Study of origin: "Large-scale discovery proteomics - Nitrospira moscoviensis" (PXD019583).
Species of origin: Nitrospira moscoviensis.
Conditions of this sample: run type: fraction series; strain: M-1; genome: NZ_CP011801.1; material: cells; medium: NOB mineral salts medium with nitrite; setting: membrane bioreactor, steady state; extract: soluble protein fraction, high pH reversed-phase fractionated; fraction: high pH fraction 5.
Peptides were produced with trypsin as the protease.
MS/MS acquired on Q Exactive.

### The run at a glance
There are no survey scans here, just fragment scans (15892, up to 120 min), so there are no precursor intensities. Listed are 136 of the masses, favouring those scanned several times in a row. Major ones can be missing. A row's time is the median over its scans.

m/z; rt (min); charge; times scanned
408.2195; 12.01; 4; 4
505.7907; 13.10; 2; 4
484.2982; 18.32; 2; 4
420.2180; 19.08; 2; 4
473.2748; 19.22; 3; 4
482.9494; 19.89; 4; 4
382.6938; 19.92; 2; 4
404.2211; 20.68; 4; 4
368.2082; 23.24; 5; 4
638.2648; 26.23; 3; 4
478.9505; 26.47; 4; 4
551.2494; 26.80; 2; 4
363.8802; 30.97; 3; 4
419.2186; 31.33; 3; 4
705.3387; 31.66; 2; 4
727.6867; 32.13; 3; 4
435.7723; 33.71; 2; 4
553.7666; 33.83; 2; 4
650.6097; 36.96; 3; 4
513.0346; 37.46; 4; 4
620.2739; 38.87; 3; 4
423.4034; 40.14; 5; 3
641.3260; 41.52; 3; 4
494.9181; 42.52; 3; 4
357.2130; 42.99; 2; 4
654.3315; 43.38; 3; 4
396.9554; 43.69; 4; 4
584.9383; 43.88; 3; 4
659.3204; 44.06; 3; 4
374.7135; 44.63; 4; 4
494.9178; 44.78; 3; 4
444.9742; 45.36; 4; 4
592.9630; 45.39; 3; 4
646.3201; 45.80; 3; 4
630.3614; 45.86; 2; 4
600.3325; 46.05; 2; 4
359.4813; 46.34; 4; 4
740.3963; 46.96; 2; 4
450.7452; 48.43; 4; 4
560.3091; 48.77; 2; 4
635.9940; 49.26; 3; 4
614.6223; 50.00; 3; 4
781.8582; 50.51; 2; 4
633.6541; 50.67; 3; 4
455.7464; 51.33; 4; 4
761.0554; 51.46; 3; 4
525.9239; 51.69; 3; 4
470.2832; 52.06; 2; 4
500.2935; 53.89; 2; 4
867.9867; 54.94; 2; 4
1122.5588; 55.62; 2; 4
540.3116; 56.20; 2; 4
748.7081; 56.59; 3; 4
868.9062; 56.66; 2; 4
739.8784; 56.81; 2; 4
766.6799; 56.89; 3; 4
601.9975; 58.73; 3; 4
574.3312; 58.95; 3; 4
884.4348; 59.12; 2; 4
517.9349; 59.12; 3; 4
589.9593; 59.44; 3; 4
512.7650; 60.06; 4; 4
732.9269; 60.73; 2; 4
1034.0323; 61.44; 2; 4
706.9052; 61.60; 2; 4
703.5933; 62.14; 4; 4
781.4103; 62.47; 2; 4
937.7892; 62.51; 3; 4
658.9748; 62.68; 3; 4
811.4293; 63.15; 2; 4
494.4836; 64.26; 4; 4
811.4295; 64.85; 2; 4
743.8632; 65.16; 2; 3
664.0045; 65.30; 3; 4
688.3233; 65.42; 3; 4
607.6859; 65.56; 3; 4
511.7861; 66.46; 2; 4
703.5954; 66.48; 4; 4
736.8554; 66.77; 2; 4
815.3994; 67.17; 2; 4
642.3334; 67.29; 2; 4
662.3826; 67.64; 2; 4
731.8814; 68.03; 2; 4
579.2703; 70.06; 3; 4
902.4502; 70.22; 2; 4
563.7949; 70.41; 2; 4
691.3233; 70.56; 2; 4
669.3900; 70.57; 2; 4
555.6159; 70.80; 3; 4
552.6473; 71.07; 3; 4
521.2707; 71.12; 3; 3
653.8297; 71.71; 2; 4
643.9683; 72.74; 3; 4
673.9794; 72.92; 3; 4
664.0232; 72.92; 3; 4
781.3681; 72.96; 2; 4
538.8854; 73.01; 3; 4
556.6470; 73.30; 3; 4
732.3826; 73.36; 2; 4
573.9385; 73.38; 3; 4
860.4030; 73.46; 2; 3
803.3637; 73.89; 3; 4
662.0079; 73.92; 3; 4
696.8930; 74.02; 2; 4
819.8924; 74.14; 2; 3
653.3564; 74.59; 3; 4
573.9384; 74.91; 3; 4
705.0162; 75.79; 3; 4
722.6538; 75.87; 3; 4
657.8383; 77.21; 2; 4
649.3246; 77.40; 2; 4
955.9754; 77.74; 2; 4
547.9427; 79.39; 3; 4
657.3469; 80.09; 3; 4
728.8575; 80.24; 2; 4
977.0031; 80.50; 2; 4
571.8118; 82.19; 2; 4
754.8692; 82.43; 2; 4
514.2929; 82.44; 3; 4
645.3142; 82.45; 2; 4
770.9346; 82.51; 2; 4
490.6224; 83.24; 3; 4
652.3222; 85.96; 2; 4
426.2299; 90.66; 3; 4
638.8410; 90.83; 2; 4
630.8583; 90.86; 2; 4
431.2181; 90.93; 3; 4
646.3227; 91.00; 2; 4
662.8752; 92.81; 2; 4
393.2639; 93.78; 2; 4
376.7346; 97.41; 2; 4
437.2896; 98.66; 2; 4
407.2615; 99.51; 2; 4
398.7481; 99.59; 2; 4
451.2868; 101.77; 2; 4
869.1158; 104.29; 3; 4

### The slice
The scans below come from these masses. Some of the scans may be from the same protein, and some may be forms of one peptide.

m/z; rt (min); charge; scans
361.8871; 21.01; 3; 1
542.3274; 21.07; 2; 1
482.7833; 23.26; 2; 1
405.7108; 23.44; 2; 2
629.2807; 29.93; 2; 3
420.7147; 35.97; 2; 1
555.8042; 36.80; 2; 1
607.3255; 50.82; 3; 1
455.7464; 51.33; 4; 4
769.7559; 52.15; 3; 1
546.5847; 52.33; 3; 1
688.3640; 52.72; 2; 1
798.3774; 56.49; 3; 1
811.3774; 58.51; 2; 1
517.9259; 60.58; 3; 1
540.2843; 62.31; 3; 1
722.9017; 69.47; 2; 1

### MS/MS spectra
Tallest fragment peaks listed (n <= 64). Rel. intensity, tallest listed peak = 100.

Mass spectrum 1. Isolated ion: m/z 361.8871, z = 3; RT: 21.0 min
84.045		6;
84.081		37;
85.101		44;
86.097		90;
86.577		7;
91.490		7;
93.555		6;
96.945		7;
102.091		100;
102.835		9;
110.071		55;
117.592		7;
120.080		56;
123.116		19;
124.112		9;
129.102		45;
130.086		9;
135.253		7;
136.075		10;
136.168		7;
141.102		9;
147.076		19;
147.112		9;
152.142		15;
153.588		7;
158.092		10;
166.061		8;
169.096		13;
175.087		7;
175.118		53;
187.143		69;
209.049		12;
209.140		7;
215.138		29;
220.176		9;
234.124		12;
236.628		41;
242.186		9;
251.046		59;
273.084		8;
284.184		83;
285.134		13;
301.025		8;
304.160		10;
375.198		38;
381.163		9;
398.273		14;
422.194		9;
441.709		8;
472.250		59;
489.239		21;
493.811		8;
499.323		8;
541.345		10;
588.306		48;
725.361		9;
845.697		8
Best candidate: LKGVLTPAER
Match probability: 99%
Protein: Na+-translocating membrane potential-generating system MpsC domain-containing protein (NITMOv2_4852, A0A0K2GJU0)
Interpreted peaks: 84.045 -> imm. E-H2O, 84.081 -> imm. K-NH3, 86.097 -> imm. L/I, 141.102 -> b3-H2O 2+, 158.092 -> y1-NH3, 175.118 -> y1, 236.628 -> y4 2+, 242.186 -> b2, 304.160 -> y2, 375.198 -> y3, 398.273 -> b4, 472.250 -> y4

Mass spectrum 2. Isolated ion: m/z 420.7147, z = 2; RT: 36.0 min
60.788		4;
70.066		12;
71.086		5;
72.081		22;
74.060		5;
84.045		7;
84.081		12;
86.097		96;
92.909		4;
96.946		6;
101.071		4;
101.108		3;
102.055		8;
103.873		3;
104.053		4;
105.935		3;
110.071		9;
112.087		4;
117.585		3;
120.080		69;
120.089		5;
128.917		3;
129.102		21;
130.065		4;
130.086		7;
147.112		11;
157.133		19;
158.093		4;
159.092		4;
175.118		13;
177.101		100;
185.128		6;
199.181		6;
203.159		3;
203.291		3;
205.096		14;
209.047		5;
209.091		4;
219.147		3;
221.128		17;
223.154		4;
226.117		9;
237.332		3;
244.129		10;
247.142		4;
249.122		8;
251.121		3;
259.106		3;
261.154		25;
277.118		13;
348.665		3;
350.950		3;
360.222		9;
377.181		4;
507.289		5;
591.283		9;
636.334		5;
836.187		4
Best candidate: GFEFVNK
Match probability: 99%
Protein: Elongation factor G (fusA, A0A0K2G9I2)
Interpreted peaks: 72.081 -> imm. V, 84.045 -> imm. E-H2O, 84.081 -> imm. K-NH3, 101.108 -> imm. K, 102.055 -> imm. E, 120.080 -> imm. F, 129.102 -> y1-H2O, 130.086 -> y1-NH3, 147.112 -> y1, 177.101 -> a2, 205.096 -> b2, 219.147 -> internal FV-CO, 244.129 -> y2-NH3, 247.142 -> internal FV, 249.122 -> internal FE-CO, 259.106 -> internal FE-H2O, 261.154 -> y2, 277.118 -> internal FE, 360.222 -> y3, 507.289 -> y4, 636.334 -> y5

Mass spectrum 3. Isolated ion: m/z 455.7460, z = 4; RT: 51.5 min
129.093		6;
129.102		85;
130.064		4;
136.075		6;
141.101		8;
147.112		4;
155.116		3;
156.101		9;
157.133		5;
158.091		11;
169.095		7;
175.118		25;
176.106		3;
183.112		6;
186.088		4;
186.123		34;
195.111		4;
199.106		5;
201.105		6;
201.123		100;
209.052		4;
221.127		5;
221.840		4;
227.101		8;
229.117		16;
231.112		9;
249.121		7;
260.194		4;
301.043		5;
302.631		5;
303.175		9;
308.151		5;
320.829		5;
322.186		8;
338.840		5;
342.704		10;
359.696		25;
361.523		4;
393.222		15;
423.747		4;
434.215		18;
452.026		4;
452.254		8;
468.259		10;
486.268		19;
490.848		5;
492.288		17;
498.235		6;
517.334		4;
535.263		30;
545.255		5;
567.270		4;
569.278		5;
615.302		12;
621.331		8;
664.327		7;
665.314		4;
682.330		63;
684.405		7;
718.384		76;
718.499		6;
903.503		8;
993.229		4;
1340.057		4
Best candidate: EFKVEANVGKPEVAFR
Match probability: 99%
Protein: Elongation factor G (fusA, A0A0K2G9I2)
Interpreted peaks: 158.091 -> y1-NH3, 175.118 -> y1, 249.121 -> a2, 322.186 -> y2, 359.696 -> y6 2+, 393.222 -> y3, 423.747 -> y7 2+, 452.254 -> y8 2+, 486.268 -> b4-H2O, 492.288 -> y4, 621.331 -> y5, 718.384 -> y6, 903.503 -> y8

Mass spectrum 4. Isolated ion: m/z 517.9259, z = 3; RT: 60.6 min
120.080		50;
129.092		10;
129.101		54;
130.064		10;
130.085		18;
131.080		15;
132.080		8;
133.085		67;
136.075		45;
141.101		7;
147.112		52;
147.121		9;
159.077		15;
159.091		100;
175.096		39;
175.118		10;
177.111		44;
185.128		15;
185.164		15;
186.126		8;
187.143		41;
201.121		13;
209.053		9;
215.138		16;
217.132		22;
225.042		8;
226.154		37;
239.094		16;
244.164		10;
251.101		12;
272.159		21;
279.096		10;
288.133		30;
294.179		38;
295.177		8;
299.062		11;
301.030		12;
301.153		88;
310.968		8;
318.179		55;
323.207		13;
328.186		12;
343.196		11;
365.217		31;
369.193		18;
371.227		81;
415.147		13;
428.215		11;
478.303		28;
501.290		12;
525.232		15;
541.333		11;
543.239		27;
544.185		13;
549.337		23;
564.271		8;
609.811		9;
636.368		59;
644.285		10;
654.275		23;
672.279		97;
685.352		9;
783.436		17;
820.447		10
Best candidate: KPSDDEPFSALAFK
Match probability: 99%
Protein: Elongation factor G (fusA, A0A0K2G9I2)
Interpreted peaks: 120.080 -> imm. F, 129.101 -> y1-H2O, 130.085 -> y1-NH3, 147.112 -> y1, 226.154 -> b2, 272.159 -> internal SAL, 294.179 -> y2, 295.177 -> b3-H2O, 343.196 -> internal SALA, 365.217 -> y3, 415.147 -> internal PSDD, 428.215 -> b4, 478.303 -> y4, 525.232 -> b5-H2O, 543.239 -> b5, 544.185 -> internal PSDDE, 549.337 -> y5, 636.368 -> y6, 644.285 -> a6, 654.275 -> b6-H2O, 672.279 -> b6, 783.436 -> y7

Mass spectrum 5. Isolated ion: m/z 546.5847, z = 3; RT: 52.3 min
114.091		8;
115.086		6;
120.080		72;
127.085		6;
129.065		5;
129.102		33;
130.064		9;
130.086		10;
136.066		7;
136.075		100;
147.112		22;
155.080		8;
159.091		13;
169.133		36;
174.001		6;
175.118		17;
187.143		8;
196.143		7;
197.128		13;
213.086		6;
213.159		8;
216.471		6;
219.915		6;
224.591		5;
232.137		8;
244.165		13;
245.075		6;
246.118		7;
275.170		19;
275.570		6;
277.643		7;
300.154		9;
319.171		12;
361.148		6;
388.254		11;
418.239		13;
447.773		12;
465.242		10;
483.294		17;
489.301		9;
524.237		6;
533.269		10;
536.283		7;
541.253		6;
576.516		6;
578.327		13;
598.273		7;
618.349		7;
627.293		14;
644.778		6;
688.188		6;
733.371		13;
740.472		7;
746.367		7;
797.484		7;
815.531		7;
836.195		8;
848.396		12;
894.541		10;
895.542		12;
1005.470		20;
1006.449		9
Best candidate: M(+15.99)KGFFYDDETLGAK
Match probability: 99%
Protein: Elongation factor G (fusA, A0A0K2G9I2)
Interpreted peaks: 120.080 -> imm. F, 129.102 -> y1-H2O, 130.086 -> y1-NH3, 136.075 -> imm. Y, 147.112 -> y1, 275.170 -> y3, 388.254 -> y4, 489.301 -> y5, 618.349 -> y6, 627.293 -> b5, 733.371 -> y7, 848.396 -> y8

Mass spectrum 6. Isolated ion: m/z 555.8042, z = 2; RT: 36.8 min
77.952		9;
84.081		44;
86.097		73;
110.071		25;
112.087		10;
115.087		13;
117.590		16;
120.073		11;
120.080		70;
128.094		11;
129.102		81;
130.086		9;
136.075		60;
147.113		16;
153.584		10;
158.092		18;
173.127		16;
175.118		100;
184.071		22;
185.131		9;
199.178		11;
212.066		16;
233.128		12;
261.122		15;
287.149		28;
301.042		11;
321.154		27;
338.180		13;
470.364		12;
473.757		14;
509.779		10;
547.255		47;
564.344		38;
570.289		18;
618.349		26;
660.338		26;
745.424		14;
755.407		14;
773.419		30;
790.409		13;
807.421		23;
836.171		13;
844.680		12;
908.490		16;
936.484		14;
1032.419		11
Best candidate: FRQDLLYR
Match probability: 99%
Protein: Transcriptional regulatory protein ZraR (zraR, A0A0K2GBJ1)
Interpreted peaks: 86.097 -> imm. L/I, 112.087 -> imm. R-NH3, 120.080 -> imm. F, 136.075 -> imm. Y, 158.092 -> y1-NH3, 175.118 -> y1, 287.149 -> b2-NH3, 321.154 -> y2-NH3, 338.180 -> y2, 473.757 -> y7-NH3 2+, 547.255 -> b4, 564.344 -> y4, 660.338 -> b5, 745.424 -> a6, 755.407 -> b6-H2O, 773.419 -> b6, 790.409 -> y6-NH3, 807.421 -> y6, 908.490 -> a7, 936.484 -> b7

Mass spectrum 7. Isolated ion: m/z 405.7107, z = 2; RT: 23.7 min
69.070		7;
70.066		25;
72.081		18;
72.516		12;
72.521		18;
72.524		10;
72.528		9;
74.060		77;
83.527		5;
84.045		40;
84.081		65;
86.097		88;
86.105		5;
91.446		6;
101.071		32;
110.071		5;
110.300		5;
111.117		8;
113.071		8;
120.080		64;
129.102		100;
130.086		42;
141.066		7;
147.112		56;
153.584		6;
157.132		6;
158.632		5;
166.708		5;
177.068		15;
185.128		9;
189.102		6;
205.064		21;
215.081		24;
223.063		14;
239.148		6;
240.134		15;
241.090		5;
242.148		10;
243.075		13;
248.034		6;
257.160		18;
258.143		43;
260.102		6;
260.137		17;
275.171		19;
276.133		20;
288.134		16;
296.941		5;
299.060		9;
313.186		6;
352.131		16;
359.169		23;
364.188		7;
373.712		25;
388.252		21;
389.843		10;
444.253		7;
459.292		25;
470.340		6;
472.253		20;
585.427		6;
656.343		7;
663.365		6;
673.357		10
Best candidate: M(+15.99)GFALQK
Match probability: 99%
Protein: Elongation factor G (fusA, A0A0K2G9I2)
Interpreted peaks: 84.045 -> imm. Q-NH3, 84.081 -> imm. K-NH3, 86.097 -> imm. L/I, 101.071 -> imm. Q, 120.080 -> imm. F, 129.102 -> y1-H2O, 130.086 -> y1-NH3, 141.066 -> b2-CH4SO, 147.112 -> y1, 177.068 -> a2, 205.064 -> b2, 257.160 -> y2-H2O, 258.143 -> y2-NH3, 275.171 -> y2, 276.133 -> internal GFA, 288.134 -> b3-CH4SO, 313.186 -> internal ALQ, 352.131 -> b3, 359.169 -> b4-CH4SO, 373.712 -> precursor-CH4SO 2+, 388.252 -> y3, 459.292 -> y4, 472.253 -> b5-CH4SO

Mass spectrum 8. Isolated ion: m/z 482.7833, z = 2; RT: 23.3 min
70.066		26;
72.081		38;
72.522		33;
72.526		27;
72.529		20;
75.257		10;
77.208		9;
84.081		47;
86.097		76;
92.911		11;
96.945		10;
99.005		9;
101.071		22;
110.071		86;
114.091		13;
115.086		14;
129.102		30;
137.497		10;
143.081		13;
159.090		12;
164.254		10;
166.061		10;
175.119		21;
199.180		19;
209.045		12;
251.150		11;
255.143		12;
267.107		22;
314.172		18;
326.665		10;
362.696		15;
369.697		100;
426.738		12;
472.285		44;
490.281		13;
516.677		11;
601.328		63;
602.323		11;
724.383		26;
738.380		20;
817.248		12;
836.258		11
Best candidate: LLHELSPR
Match probability: 90%
Protein: Transcriptional regulatory protein ZraR (zraR, A0A0K2GBJ1)
Interpreted peaks: 70.066 -> imm. P, 86.097 -> imm. L/I, 110.071 -> imm. H, 175.119 -> y1, 199.180 -> a2, 251.150 -> internal LH, 255.143 -> y2-NH3, 267.107 -> internal HE, 369.697 -> y6 2+, 472.285 -> y4, 601.328 -> y5, 738.380 -> y6

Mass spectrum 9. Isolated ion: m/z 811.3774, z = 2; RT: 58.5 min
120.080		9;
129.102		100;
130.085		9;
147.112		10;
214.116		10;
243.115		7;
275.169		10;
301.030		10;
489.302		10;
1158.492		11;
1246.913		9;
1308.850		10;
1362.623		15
Compared with scan 5, this peptide measures about 15.99 Da lighter. Recurring here: that scan's y1, y3 and y5.
Best candidate: MKGFFYDDETLGAK
Match probability: 90%
Protein: Elongation factor G (fusA, A0A0K2G9I2)
Interpreted peaks: 120.080 -> imm. F, 129.102 -> y1-H2O, 130.085 -> y1-NH3, 147.112 -> y1, 243.115 -> b2-NH3, 275.169 -> y3, 489.302 -> y5, 1362.623 -> y12

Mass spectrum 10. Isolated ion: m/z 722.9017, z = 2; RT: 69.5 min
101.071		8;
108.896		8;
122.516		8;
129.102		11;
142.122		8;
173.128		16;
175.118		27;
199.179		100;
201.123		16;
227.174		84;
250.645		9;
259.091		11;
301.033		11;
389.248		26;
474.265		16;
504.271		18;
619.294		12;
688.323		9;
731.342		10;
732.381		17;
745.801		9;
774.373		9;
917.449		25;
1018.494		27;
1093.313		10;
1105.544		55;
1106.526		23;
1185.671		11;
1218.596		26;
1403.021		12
Best candidate: LLLSTGQLDDTLR
Match probability: 99%
Protein: NAD-dependent epimerase/dehydratase (NITMOv2_3409, A0A0K2GFS2)
Interpreted peaks: 101.071 -> imm. Q, 173.128 -> internal LS-CO, 175.118 -> y1, 199.179 -> a2, 201.123 -> internal LS, 227.174 -> b2, 389.248 -> y3, 504.271 -> y4, 619.294 -> y5, 732.381 -> y6, 917.449 -> y8, 1018.494 -> y9, 1105.544 -> y10

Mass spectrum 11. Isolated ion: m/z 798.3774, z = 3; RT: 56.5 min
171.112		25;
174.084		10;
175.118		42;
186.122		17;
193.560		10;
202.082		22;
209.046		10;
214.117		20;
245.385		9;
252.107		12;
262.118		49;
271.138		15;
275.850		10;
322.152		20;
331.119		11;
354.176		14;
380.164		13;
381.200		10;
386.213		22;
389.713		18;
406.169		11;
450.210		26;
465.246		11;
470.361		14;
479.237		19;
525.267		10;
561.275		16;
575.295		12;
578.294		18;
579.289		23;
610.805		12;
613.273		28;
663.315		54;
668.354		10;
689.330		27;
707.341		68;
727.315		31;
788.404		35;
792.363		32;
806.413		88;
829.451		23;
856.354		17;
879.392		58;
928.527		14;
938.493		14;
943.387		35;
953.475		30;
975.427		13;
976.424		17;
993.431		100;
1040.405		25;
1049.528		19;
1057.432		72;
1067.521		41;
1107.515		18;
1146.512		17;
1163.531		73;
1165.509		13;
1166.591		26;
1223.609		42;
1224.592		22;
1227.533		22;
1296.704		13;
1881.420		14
Best candidate: EVVHNQVFNVGINSENYQM(+15.99)R
Match probability: 99%
Protein: NAD-dependent epimerase/dehydratase (NITMOv2_3409, A0A0K2GFS2)
Interpreted peaks: 171.112 -> internal GI, 174.084 -> internal NS-CO, 175.118 -> y1, 186.122 -> internal NV-CO, 202.082 -> internal NS, 214.117 -> internal NV, 252.107 -> internal HN, 262.118 -> internal FN, 271.138 -> internal NVG, 322.152 -> y2, 354.176 -> b6 2+, 380.164 -> internal HNQ, 386.213 -> y3-CH4SO, 406.169 -> internal NYQ, 450.210 -> y3, 465.246 -> b4, 479.237 -> internal VHNQ, 561.275 -> b5-H2O, 579.289 -> b5, 613.273 -> y4, 663.315 -> y5-CH4SO, 689.330 -> b6-H2O, 707.341 -> b6, 727.315 -> y5, 788.404 -> b7-H2O, 792.363 -> y6-CH4SO, 806.413 -> b7, 856.354 -> y6, 879.392 -> y7-CH4SO, 943.387 -> y7, 953.475 -> b8, 993.431 -> y8-CH4SO, 1040.405 -> y8-NH3, 1057.432 -> y8, 1067.521 -> b9, 1163.531 -> y10-CH4SO, 1166.591 -> b10, 1223.609 -> b11, 1227.533 -> y10

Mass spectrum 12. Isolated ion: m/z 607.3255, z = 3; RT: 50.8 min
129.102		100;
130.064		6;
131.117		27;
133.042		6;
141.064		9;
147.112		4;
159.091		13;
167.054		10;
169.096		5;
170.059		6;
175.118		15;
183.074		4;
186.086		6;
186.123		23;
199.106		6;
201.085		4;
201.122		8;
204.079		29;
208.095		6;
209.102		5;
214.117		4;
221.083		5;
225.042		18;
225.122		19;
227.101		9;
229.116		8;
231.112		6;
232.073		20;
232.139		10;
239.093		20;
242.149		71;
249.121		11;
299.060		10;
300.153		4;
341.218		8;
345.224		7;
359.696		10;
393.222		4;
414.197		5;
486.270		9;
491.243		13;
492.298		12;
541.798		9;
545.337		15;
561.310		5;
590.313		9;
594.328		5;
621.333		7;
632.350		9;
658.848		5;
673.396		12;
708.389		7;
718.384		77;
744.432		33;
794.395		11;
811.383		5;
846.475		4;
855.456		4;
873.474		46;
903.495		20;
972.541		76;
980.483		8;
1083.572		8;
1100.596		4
Same neutral mass as scan 3, in a different charge state. The peaks in common include scan 3's y1, y3, y5, y6, y6 2+ and y8.
Best candidate: EFKVEANVGKPEVAFR
Match probability: 99%
Protein: Elongation factor G (fusA, A0A0K2G9I2)
Interpreted peaks: 175.118 -> y1, 249.121 -> a2, 359.696 -> y6 2+, 393.222 -> y3, 486.270 -> b4-H2O, 594.328 -> y11 2+, 621.333 -> y5, 658.848 -> y12 2+, 708.389 -> y13 2+, 718.384 -> y6, 846.475 -> y7, 903.495 -> y8
Further peaks fit a co-eluting peptide: IQVEAQSLIGR [z=2] - 232.139 -> y2, 242.149 -> b2, 341.218 -> b3, 345.224 -> y3, 545.337 -> y5, 673.396 -> y6, 744.432 -> y7, 873.474 -> y8, 972.541 -> y9, 1100.596 -> y10

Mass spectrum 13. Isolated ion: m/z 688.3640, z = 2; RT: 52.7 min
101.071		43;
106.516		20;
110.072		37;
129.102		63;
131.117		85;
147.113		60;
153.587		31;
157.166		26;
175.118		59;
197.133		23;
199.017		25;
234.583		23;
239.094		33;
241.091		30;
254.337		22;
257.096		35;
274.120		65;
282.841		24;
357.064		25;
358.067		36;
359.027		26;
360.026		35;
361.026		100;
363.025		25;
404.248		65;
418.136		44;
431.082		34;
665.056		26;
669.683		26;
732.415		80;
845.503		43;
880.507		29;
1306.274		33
Best candidate: LC(+57.02)EQISQITGVK
Match probability: 90%
Protein: Na+-translocating membrane potential-generating system MpsC domain-containing protein (NITMOv2_4852, A0A0K2GJU0)
Interpreted peaks: 101.071 -> imm. Q, 129.102 -> y1-H2O, 147.113 -> y1, 274.120 -> b2, 404.248 -> y4, 418.136 -> internal C(+57.02)EQ, 732.415 -> y7, 845.503 -> y8

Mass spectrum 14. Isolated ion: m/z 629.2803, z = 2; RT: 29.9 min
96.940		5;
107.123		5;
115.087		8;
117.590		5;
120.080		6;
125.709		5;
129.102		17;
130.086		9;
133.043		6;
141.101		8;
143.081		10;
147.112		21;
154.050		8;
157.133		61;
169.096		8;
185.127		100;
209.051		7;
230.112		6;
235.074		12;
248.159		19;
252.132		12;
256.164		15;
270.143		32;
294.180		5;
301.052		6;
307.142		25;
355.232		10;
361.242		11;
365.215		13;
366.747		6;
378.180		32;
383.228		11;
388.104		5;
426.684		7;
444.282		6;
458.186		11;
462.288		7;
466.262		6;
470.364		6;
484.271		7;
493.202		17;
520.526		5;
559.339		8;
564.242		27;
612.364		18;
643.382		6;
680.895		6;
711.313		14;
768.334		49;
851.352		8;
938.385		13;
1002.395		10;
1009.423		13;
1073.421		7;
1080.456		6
Best candidate: IAASM(+15.99)GFADAC(+57.02)K
Match probability: 99%
Protein: Elongation factor G (fusA, A0A0K2G9I2)
Interpreted peaks: 115.087 -> internal AA-CO, 120.080 -> imm. F, 129.102 -> y1-H2O, 130.086 -> y1-NH3, 133.043 -> imm. C(cam), 143.081 -> internal AA, 147.112 -> y1, 157.133 -> a2, 185.127 -> b2, 230.112 -> internal AAS, 235.074 -> internal SM(+15.99), 256.164 -> b3, 307.142 -> y2, 378.180 -> y3, 458.186 -> y8 2+, 493.202 -> y4, 564.242 -> y5, 711.313 -> y6, 768.334 -> y7, 1002.395 -> y9, 1073.421 -> y10

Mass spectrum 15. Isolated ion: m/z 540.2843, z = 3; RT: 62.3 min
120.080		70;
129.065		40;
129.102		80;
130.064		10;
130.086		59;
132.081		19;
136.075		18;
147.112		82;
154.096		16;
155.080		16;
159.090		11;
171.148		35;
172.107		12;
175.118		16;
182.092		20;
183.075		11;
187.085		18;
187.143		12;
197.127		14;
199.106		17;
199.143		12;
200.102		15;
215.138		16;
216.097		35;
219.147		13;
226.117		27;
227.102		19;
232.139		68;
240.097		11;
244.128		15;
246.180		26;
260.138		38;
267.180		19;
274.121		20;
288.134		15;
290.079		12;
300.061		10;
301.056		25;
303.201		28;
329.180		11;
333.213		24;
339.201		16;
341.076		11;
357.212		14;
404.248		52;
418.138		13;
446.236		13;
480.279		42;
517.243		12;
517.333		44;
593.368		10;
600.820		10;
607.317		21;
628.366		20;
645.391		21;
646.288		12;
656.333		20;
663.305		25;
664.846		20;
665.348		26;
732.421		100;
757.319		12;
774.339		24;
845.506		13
Compared with scan 13, this peptide measures about 243.12 Da heavier. The peaks in common include that scan's y1, y4, y7 and y8. Moved by the same mass: scan 13's b2 to 517.243 (b4 here).
Best candidate: DKLC(+57.02)EQISQITGVK
Match probability: 99%
Protein: Na+-translocating membrane potential-generating system MpsC domain-containing protein (NITMOv2_4852, A0A0K2GJU0)
Interpreted peaks: 129.102 -> y1-H2O, 130.086 -> y1-NH3, 147.112 -> y1, 226.117 -> b2-H2O, 227.102 -> b2-NH3, 244.128 -> b2, 246.180 -> y2, 303.201 -> y3, 329.180 -> internal QIS, 339.201 -> b3-H2O, 357.212 -> b3, 404.248 -> y4, 418.138 -> internal C(+57.02)EQ, 517.243 -> b4, 517.333 -> y5, 628.366 -> y6-NH3, 645.391 -> y6, 646.288 -> b5, 732.421 -> y7, 757.319 -> b6-NH3, 774.339 -> b6, 845.506 -> y8

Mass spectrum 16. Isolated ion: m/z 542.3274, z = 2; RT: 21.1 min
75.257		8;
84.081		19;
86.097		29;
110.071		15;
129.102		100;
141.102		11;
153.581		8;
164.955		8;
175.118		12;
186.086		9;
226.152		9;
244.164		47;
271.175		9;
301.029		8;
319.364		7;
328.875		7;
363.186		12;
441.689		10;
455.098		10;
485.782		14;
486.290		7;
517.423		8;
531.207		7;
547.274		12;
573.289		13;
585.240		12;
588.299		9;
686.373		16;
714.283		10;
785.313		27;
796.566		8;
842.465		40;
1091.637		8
Best candidate: LKGVLTPAER
Match probability: 99%
Protein: Na+-translocating membrane potential-generating system MpsC domain-containing protein (NITMOv2_4852, A0A0K2GJU0)
Interpreted peaks: 84.081 -> imm. K-NH3, 86.097 -> imm. L/I, 175.118 -> y1, 485.782 -> y9 2+, 573.289 -> y5, 686.373 -> y6, 842.465 -> y8

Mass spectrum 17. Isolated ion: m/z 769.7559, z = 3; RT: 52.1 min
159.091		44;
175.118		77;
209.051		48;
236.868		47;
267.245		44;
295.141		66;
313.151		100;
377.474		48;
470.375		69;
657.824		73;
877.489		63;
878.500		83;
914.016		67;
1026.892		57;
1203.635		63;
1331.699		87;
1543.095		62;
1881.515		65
Best candidate: VAPSQAPVLIQGETGSGKEIVAR
Match probability: 60%
Protein: Transcriptional regulatory protein ZraR (zraR, A0A0K2GBJ1), if the peptide is right
Interpreted peaks: 175.118 -> y1, 295.141 -> internal PSQ-H2O, 313.151 -> internal PSQ, 657.824 -> y13-NH3 2+, 877.489 -> y17 2+, 1203.635 -> y12, 1331.699 -> y13

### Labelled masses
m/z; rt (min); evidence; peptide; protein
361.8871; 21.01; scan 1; LKGVLTPAER; Na+-translocating membrane potential-generating system MpsC domain-containing protein (A0A0K2GJU0)
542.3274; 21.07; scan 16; LKGVLTPAER; Na+-translocating membrane potential-generating system MpsC domain-containing protein (A0A0K2GJU0)
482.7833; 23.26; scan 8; LLHELSPR; zraR
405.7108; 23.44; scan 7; M(+15.99)GFALQK; fusA
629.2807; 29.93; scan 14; IAASM(+15.99)GFADAC(+57.02)K; fusA
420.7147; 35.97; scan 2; GFEFVNK; fusA
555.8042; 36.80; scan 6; FRQDLLYR; zraR
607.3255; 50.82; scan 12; EFKVEANVGKPEVAFR; fusA
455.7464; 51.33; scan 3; EFKVEANVGKPEVAFR; fusA
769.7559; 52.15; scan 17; VAPSQAPVLIQGETGSGKEIVAR (uncertain); zraR, if the peptide is right
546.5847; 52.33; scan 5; M(+15.99)KGFFYDDETLGAK; fusA
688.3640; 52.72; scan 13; LC(+57.02)EQISQITGVK; Na+-translocating membrane potential-generating system MpsC domain-containing protein (A0A0K2GJU0)
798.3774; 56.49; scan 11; EVVHNQVFNVGINSENYQM(+15.99)R; NAD-dependent epimerase/dehydratase (A0A0K2GFS2)
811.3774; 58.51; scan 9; MKGFFYDDETLGAK; fusA
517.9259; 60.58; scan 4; KPSDDEPFSALAFK; fusA
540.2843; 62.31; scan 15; DKLC(+57.02)EQISQITGVK; Na+-translocating membrane potential-generating system MpsC domain-containing protein (A0A0K2GJU0)
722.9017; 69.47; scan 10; LLLSTGQLDDTLR; NAD-dependent epimerase/dehydratase (A0A0K2GFS2)

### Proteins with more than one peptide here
- Scans 1, 13, 15 and 16: 3 peptides of Na+-translocating membrane potential-generating system MpsC domain-containing protein (NITMOv2_4852, A0A0K2GJU0). These scans cover residues 46-55 and 80-93 of its 123 residues.
- Scans 2, 3, 4, 5, 7, 9, 12 and 14: 6 peptides of Elongation factor G (fusA, A0A0K2G9I2). These scans cover residues 181-194, 302-315, 423-429, 468-483, 521-527 and 583-594 of its 693 residues.
- Scans 6 and 8: 2 peptides of Transcriptional regulatory protein ZraR (zraR, A0A0K2GBJ1). These scans cover residues 181-188 and 294-301 of its 445 residues. Scan 17 may belong here too.
- Scans 10 and 11: 2 peptides of NAD-dependent epimerase/dehydratase (NITMOv2_3409, A0A0K2GFS2). These scans cover residues 225-244 and 326-338 of its 342 residues.